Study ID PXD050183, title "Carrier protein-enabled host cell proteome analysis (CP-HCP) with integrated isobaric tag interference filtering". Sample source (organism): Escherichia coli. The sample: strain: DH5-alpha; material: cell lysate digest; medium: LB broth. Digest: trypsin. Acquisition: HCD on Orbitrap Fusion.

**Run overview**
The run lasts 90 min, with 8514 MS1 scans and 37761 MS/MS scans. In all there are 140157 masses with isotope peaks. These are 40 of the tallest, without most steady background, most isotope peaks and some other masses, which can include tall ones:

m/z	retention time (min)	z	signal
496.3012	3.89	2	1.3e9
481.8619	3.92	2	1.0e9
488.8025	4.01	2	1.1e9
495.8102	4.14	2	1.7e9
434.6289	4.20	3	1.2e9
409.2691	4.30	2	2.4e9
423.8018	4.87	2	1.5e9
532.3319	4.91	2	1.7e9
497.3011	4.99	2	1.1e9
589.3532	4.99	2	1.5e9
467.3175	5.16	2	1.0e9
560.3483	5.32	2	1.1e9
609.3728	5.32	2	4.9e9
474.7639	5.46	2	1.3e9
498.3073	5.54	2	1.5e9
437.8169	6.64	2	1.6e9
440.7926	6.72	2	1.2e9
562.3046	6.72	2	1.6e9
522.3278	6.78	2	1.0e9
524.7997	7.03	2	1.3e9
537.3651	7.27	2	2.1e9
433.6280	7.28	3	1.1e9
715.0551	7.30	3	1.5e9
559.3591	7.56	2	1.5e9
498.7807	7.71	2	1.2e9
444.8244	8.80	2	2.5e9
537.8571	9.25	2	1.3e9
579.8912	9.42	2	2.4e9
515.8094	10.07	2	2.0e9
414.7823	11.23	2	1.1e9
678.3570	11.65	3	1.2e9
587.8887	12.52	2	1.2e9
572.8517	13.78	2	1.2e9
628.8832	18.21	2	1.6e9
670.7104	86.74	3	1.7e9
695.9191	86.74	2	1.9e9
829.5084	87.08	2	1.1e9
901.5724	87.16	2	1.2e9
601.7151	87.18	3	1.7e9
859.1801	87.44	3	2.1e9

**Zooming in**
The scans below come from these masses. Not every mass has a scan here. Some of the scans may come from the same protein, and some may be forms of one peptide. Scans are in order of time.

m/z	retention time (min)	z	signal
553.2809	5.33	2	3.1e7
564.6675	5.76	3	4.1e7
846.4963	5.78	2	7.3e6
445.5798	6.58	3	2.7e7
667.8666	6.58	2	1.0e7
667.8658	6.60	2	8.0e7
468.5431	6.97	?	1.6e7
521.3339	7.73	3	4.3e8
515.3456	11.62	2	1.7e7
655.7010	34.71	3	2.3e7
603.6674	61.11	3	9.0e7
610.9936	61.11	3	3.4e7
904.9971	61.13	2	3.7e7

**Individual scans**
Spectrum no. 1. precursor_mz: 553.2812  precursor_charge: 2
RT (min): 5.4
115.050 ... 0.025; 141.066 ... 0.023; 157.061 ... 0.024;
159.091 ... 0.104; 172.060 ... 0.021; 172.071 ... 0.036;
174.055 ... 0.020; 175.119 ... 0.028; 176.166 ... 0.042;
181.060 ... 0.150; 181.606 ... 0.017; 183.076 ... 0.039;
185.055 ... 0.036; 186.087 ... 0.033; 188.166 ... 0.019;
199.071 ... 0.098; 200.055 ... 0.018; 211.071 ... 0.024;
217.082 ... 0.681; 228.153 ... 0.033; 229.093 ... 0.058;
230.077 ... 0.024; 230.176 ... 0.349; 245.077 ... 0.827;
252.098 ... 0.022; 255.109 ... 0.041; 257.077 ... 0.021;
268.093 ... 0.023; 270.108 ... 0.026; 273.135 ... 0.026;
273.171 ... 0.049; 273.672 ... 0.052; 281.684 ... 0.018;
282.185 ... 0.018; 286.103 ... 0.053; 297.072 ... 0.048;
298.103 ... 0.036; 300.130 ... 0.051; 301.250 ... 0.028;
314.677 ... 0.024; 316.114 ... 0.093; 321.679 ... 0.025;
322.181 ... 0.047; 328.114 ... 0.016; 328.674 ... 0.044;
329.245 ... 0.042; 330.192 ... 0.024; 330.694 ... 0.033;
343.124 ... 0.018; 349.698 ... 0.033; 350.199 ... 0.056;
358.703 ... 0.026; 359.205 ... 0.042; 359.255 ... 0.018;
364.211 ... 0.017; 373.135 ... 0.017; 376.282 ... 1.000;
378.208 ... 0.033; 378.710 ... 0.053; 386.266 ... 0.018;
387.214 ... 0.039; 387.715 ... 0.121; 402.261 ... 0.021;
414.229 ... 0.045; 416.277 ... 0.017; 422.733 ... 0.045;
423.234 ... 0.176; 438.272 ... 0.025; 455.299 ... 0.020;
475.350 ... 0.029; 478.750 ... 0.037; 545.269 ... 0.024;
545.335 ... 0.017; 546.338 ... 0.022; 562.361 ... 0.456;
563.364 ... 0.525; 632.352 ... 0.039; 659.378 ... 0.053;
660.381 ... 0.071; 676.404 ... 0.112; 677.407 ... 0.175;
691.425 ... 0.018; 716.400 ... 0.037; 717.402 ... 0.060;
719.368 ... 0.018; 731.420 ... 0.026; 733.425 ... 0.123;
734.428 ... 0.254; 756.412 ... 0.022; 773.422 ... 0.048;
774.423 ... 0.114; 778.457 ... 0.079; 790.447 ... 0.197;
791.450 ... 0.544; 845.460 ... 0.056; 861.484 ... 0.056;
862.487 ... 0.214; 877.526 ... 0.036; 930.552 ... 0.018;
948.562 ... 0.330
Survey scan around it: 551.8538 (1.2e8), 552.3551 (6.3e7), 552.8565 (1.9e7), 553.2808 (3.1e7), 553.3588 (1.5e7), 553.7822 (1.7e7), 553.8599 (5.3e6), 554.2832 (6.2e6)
Best candidate: DEAGGNWK(+229.16)
How sure: confident
Peak identities: 115.050 internal GG; 159.091 immonium W; 172.071 internal GN; 186.087 internal AGG; 217.082 a2; 229.093 internal GGN; 245.077 b2; 298.103 b3-H2O; 300.130 internal AGGN; 316.114 b3; 358.703 y4-NH3^2; 359.255 y1-NH3; 373.135 b4; 376.282 y1; 387.214 y5-NH3^2; 422.733 y6-NH3^2; 545.335 y2-NH3; 562.361 y2; 659.378 y3-NH3; 676.404 y3; 716.400 y4-NH3; 733.425 y4; 773.422 y5-NH3; 790.447 y5; 861.484 y6

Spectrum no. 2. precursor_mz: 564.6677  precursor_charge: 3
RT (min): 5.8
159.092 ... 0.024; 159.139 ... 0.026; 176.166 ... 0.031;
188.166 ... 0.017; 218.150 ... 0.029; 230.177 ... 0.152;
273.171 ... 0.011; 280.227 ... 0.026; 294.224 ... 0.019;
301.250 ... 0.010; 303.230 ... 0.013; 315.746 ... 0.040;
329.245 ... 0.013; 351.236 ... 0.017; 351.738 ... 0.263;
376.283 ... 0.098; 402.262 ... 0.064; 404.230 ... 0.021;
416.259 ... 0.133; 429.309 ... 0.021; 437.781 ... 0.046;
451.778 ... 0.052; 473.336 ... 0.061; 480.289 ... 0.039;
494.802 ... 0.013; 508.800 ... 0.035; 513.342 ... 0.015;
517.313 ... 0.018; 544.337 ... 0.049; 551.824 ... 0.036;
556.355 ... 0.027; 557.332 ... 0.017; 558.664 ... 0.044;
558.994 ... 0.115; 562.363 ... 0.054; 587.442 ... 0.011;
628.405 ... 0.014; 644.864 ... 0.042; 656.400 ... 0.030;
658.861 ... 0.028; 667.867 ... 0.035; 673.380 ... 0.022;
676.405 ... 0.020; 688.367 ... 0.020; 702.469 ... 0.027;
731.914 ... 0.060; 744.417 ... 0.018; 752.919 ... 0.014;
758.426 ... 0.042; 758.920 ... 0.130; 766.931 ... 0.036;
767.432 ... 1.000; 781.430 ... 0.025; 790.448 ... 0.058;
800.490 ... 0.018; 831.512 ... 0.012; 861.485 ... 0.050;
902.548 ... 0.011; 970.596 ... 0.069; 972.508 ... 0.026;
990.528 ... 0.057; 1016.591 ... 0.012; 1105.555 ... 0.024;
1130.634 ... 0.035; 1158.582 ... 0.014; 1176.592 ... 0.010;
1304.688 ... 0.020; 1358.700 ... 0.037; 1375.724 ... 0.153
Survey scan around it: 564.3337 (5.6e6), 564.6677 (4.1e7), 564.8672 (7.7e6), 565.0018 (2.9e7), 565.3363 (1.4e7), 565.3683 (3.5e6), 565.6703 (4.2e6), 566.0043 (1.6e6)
Against scan 1, this peptide measures about 586.43 Da heavier. Recurring here: scan 1's y1, y2, y3, y5 and y6. Moved by the same mass: that scan's b2 to 831.512 (b3 here), b3 to 902.548 (b4 here).
Best candidate: (+229.16)-K(+229.16)DEAGGNWK(+229.16)
How sure: confident
Peak identities: 159.092 immonium W; 273.171 y2-NH3^2; 294.224 b1^2; 351.738 b2^2; 376.283 y1; 416.259 b3^2; 451.778 b4^2; 480.289 b5^2; 508.800 b6^2; 558.664 precursor-H2O^3; 558.994 precursor-NH3^3; 562.363 y2; 587.442 b1; 658.861 b8^2; 676.405 y3; 702.469 b2; 790.448 y5; 831.512 b3; 861.485 y6; 902.548 b4; 972.508 y7-H2O; 990.528 y7; 1016.591 b6; 1105.555 y8; 1130.634 b7

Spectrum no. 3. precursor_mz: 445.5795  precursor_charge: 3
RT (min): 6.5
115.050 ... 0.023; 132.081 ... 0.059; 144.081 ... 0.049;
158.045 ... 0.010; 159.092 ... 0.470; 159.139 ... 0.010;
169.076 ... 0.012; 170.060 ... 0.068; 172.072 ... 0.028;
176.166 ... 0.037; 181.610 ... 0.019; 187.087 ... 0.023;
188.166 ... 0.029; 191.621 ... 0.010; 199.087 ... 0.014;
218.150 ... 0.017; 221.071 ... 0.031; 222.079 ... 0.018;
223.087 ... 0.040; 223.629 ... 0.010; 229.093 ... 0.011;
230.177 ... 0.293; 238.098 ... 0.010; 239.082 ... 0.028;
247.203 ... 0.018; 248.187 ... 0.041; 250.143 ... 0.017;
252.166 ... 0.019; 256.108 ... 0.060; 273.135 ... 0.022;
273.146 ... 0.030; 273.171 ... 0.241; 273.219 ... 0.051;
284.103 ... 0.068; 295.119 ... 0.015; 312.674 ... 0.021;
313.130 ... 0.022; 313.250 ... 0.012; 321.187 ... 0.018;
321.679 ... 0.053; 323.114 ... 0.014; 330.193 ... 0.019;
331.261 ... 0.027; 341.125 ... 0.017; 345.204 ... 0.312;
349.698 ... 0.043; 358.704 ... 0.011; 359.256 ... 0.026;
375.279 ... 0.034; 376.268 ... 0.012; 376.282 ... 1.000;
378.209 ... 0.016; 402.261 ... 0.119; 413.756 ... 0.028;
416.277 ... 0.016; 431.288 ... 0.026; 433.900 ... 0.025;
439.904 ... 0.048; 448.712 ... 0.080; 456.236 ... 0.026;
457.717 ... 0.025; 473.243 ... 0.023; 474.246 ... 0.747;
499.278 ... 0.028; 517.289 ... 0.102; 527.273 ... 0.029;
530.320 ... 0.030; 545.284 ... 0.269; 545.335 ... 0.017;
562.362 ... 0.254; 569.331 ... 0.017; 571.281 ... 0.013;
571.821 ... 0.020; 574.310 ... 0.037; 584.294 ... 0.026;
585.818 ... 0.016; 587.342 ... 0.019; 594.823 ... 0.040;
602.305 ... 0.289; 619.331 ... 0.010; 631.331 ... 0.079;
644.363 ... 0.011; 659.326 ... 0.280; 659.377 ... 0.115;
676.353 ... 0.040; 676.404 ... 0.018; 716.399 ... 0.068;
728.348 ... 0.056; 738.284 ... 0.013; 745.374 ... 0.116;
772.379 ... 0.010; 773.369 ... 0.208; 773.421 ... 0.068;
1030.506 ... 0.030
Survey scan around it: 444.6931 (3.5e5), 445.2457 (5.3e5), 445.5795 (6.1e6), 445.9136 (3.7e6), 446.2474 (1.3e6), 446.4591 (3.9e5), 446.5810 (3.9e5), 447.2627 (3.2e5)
Against scan 1, the neutral mass is about 229.17 Da heavier. Recurring here: that scan's y1, y2 and y3. Shifted by that mass: scan 1's b2 to 474.246, b3 to 545.284, b4 to 602.305.
Best candidate: (+229.16)-DEAGGNWK(+229.16)
How sure: confident
Peak identities: 115.050 internal GG; 159.092 immonium W; 172.072 internal GN; 273.171 y2-NH3^2; 330.193 y3-NH3^2; 345.204 b1; 358.704 y4-NH3^2; 359.256 y1-NH3; 376.282 y1; 439.904 precursor-NH3^3; 456.236 b2-H2O; 474.246 b2; 517.289 a3; 527.273 b3-H2O; 545.284 b3; 545.335 y2-NH3; 562.362 y2; 574.310 a4; 584.294 b4-H2O; 602.305 b4; 631.331 a5; 659.326 b5; 659.377 y3-NH3; 676.404 y3; 716.399 y4-NH3; 745.374 a6; 773.369 b6; 773.421 y5-NH3

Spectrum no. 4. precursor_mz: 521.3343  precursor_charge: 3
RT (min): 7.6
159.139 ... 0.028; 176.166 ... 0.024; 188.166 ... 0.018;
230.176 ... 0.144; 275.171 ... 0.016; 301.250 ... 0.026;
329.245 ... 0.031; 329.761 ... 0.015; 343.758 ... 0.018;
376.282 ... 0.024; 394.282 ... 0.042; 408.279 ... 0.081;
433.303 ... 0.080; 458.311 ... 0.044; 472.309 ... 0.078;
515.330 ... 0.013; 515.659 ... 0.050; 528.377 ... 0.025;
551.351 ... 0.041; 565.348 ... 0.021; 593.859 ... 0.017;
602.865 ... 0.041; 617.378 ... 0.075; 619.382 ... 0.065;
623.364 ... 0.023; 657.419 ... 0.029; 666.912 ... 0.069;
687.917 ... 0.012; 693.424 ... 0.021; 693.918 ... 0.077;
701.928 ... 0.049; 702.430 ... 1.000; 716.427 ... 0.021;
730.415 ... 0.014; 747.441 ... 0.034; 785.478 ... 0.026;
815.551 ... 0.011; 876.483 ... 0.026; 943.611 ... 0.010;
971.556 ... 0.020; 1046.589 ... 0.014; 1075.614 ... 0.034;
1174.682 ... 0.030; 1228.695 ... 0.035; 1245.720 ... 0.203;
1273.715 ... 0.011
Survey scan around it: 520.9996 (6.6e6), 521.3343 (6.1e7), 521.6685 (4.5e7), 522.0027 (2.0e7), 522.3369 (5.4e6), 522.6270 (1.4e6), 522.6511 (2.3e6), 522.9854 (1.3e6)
Best candidate: (+229.16)-VK(+229.16)EQWGK(+229.16)
How sure: confident
Peak identities: 301.250 a1; 329.245 b1; 343.758 b2^2; 376.282 y1; 408.279 b3^2; 433.303 y2; 472.309 b4^2; 515.330 precursor-H2O^3; 515.659 precursor-NH3^3; 565.348 b5^2; 593.859 b6^2; 617.378 y6^2; 619.382 y3; 730.415 y4-NH3; 747.441 y4; 815.551 b3; 876.483 y5; 943.611 b4

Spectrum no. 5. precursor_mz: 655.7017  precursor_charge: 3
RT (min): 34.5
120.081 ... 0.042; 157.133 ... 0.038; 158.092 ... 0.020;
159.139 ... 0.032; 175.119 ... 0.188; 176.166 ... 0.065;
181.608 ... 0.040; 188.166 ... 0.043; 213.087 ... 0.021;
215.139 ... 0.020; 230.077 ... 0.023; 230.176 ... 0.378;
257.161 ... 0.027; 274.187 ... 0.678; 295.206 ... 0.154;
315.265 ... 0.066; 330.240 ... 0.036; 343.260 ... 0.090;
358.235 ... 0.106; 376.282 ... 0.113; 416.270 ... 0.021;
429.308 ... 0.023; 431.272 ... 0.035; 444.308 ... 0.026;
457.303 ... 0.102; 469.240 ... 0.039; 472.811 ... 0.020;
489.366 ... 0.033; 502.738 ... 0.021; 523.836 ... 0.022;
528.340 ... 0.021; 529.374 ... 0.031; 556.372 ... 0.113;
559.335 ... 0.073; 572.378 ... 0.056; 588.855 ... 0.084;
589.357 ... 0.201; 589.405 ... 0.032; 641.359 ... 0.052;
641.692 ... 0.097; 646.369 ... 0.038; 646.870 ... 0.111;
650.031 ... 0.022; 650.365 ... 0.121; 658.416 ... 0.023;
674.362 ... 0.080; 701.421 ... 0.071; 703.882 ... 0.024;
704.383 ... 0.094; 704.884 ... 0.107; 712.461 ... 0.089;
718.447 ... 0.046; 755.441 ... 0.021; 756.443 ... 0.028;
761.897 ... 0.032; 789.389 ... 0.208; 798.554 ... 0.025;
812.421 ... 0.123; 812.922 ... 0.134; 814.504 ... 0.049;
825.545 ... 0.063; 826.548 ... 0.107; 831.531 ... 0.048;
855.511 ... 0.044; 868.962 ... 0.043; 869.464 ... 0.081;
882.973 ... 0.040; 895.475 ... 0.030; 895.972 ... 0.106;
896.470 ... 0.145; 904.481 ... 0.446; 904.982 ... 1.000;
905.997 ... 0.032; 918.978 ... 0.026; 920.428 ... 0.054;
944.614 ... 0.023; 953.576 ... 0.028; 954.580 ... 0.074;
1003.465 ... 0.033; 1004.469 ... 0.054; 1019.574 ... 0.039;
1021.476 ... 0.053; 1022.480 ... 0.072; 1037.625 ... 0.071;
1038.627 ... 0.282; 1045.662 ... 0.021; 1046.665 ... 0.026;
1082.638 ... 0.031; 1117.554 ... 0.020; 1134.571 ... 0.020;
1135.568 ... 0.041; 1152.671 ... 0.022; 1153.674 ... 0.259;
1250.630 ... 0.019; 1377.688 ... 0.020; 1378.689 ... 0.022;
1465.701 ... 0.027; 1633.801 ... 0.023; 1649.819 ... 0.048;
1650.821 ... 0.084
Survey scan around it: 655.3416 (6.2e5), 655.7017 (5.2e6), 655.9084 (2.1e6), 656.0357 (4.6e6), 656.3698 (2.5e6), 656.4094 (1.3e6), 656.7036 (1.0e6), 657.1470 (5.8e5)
Best candidate: (+229.16)-LTDDDMTIIEGK(+229.16)R
How sure: confident
Peak identities: 158.092 y1-NH3; 175.119 y1; 295.206 y3^2; 315.265 a1; 343.260 b1; 416.270 y5^2; 444.308 b2; 472.811 y6^2; 559.335 b3; 572.378 y3-NH3; 588.855 y8^2; 589.405 y3; 646.369 y9^2; 650.031 precursor-NH3^3; 674.362 b4; 701.421 y4-NH3; 703.882 y10^2; 718.447 y4; 789.389 b5; 814.504 y5-NH3; 831.531 y5; 920.428 b6; 944.614 y6; 1003.465 b7-H2O; 1021.476 b7; 1045.662 y7; 1046.665 y7 13C; 1134.571 b8

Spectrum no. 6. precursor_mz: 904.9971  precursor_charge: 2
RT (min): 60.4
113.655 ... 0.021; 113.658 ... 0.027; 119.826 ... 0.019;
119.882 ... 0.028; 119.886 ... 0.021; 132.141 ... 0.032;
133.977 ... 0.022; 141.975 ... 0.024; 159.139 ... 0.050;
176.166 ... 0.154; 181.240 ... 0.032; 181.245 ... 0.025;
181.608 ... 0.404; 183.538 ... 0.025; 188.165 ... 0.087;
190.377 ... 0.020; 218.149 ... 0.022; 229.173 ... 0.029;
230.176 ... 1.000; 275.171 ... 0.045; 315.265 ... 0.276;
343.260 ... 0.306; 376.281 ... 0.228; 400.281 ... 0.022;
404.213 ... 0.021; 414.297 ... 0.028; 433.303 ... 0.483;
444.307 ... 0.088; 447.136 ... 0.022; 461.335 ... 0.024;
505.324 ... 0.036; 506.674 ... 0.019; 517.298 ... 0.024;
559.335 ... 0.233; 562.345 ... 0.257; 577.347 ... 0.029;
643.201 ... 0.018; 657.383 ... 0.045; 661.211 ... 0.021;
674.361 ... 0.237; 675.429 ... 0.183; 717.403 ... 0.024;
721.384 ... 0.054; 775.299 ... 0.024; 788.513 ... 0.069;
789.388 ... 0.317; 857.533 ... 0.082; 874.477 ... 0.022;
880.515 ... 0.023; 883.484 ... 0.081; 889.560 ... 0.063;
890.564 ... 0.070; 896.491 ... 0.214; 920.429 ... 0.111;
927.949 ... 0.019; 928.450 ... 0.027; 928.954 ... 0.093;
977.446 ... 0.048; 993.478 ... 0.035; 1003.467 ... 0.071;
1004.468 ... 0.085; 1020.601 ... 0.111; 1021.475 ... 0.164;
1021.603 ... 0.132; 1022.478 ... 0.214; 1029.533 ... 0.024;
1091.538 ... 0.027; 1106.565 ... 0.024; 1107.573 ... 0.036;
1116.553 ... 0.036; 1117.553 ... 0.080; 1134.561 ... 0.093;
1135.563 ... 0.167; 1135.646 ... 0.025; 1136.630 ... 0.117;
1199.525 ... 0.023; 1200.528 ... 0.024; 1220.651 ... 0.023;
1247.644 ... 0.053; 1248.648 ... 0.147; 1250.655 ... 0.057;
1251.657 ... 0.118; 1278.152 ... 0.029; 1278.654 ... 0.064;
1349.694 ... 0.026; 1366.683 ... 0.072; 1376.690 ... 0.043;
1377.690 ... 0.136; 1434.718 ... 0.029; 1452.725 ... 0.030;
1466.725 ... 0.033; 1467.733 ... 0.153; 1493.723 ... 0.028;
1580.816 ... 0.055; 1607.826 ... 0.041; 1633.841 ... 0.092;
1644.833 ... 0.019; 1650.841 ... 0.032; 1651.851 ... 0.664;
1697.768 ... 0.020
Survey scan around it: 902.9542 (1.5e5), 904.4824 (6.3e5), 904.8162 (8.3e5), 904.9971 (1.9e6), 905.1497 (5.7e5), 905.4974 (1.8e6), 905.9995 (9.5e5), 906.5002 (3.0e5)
Relative to scan 5, this peptide measures about 156.10 Da lighter. Recurring here: that scan's b1, b2, b3, b4, b5, b6, b7 and b8. Moved by the same mass: scan 5's y3 to 433.303 (y2 here), y4 to 562.345 (y3 here), y5 to 675.429 (y4 here), y6 to 788.513 (y5 here), y7 to 889.560 (y6 here).
Best candidate: (+229.16)-LTDDDMTIIEGK(+229.16)
How sure: confident
Peak identities: 315.265 a1; 343.260 b1; 376.281 y1; 433.303 y2; 444.307 b2; 447.136 internal TDDD; 559.335 b3; 562.345 y3; 674.361 b4; 675.429 y4; 788.513 y5; 789.388 b5; 889.560 y6; 890.564 y6 13C; 896.491 precursor-NH3^2; 920.429 b6; 993.478 a7; 1003.467 b7-H2O; 1004.468 b7-H2O 13C; 1020.601 y7; 1021.475 b7; 1021.603 y7 13C; 1106.565 a8; 1116.553 b8-H2O; 1134.561 b8; 1135.646 y8; 1247.644 b9; 1250.655 y9; 1376.690 b10; 1466.725 y11

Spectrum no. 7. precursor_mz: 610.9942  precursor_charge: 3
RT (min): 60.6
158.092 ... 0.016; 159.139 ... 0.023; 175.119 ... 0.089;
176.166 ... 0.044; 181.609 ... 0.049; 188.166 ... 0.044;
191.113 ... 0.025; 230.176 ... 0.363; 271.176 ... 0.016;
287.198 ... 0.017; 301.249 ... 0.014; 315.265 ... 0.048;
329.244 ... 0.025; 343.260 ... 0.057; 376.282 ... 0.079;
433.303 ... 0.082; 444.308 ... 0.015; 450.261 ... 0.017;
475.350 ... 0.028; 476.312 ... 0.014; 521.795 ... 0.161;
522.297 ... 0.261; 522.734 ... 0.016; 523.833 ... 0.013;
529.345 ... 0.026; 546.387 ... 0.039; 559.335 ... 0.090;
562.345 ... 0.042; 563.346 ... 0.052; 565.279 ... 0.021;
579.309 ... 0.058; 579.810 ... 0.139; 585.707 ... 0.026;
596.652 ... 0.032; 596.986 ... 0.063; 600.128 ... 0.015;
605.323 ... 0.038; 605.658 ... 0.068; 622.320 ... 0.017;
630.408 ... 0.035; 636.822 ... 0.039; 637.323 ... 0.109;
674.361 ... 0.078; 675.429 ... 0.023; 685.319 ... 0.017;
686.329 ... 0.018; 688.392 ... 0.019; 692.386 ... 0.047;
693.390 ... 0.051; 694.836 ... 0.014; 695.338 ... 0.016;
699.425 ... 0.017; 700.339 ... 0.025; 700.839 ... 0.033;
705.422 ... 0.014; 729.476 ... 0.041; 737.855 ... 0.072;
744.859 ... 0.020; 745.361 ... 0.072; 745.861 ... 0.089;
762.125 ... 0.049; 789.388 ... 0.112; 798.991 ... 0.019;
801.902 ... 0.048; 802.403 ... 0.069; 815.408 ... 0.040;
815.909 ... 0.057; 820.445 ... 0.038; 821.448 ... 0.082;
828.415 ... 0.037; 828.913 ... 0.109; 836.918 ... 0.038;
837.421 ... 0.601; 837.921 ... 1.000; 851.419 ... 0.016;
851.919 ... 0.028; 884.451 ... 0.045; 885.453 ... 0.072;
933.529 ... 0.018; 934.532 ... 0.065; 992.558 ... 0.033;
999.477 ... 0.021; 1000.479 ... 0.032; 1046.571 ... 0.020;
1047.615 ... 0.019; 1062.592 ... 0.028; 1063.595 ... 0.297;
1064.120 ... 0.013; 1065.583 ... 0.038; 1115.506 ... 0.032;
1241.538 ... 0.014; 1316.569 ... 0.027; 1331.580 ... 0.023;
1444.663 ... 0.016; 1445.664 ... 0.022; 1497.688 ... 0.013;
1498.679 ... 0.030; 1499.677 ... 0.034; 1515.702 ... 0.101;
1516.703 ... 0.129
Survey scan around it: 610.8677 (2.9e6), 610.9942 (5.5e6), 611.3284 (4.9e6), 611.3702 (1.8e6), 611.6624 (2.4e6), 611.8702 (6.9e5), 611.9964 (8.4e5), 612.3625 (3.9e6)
Best candidate: no confident match

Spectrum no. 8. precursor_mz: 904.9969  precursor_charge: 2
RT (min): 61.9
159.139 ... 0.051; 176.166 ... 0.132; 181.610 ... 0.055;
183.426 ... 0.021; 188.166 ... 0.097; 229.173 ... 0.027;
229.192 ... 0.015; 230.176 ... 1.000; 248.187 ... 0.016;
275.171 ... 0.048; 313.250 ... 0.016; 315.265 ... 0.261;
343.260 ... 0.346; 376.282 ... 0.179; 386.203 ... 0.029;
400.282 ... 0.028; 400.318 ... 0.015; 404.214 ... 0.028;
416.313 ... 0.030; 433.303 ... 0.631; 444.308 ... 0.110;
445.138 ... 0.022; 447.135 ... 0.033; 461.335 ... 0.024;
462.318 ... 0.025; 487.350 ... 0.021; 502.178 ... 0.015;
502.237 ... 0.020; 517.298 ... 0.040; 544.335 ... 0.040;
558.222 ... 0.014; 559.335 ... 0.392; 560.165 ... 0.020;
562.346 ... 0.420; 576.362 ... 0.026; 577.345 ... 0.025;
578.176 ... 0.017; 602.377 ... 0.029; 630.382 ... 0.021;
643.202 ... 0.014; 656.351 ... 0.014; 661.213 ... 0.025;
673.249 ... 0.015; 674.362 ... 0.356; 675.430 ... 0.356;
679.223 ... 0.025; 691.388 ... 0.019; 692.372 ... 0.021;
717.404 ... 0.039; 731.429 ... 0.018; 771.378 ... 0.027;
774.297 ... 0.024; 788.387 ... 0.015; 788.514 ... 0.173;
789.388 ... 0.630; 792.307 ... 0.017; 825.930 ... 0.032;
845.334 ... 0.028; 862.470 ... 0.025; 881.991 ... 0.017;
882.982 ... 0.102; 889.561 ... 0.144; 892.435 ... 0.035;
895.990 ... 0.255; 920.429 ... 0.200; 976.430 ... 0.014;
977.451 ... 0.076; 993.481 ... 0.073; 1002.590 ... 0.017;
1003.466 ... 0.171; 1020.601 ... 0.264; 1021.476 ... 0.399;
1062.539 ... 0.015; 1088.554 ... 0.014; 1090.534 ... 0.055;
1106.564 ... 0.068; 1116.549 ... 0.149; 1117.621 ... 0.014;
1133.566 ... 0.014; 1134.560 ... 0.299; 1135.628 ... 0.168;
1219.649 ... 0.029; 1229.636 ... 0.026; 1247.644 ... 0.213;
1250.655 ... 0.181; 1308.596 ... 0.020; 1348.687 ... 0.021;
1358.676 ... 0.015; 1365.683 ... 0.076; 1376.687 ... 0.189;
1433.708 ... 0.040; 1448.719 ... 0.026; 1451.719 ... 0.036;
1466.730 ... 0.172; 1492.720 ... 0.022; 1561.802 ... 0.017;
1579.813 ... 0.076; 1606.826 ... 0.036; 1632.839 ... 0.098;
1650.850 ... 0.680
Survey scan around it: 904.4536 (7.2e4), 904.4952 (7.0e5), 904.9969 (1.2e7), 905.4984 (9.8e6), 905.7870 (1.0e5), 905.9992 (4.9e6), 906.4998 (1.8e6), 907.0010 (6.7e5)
Same precursor as scan 6, but 2 min later. Shared peaks include that scan's y3, y4, y5, y6, y7, y8, y9 and y11.
Best candidate: (+229.16)-LTDDDMTIIEGK(+229.16)
How sure: confident
Peak identities: 315.265 a1; 343.260 b1; 376.282 y1; 416.313 a2; 433.303 y2; 444.308 b2; 447.135 internal TDDD; 544.335 y3-H2O; 559.335 b3; 562.346 y3; 656.351 b4-H2O; 674.362 b4; 675.430 y4; 771.378 b5-H2O; 788.514 y5; 789.388 b5; 889.561 y6; 892.435 a6; 895.990 precursor-H2O^2; 920.429 b6; 993.481 a7; 1002.590 y7-H2O; 1003.466 b7-H2O; 1020.601 y7; 1021.476 b7; 1106.564 a8; 1116.549 b8-H2O; 1117.621 y8-H2O; 1134.560 b8; 1135.628 y8; 1219.649 a9; 1229.636 b9-H2O; 1247.644 b9; 1250.655 y9; 1348.687 a10; 1358.676 b10-H2O; 1365.683 y10; 1376.687 b10; 1433.708 b11; 1448.719 y11-H2O; 1466.730 y11

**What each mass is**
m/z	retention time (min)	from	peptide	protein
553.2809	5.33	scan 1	DEAGGNWK(+229.16)	yjbJ
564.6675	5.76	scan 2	(+229.16)-K(+229.16)DEAGGNWK(+229.16)	yjbJ
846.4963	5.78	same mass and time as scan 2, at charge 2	(+229.16)-K(+229.16)DEAGGNWK(+229.16)	yjbJ
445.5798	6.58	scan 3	(+229.16)-DEAGGNWK(+229.16)	yjbJ
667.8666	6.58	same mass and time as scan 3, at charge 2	(+229.16)-DEAGGNWK(+229.16)	yjbJ
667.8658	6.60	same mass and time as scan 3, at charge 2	(+229.16)-DEAGGNWK(+229.16)	yjbJ
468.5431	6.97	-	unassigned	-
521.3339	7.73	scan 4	(+229.16)-VK(+229.16)EQWGK(+229.16)	yjbJ
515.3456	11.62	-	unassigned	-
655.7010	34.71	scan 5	(+229.16)-LTDDDMTIIEGK(+229.16)R	yjbJ
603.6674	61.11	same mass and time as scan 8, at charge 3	(+229.16)-LTDDDMTIIEGK(+229.16)	yjbJ
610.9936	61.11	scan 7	unassigned	-
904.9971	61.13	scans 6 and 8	(+229.16)-LTDDDMTIIEGK(+229.16)	yjbJ

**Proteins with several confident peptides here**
- Scans 1, 2, 3, 4, 5, 6 and 8: 5 peptides of UPF0337 protein YjbJ (yjbJ, P68207). These scans cover residues 3-11 and 17-36 of its 69 residues.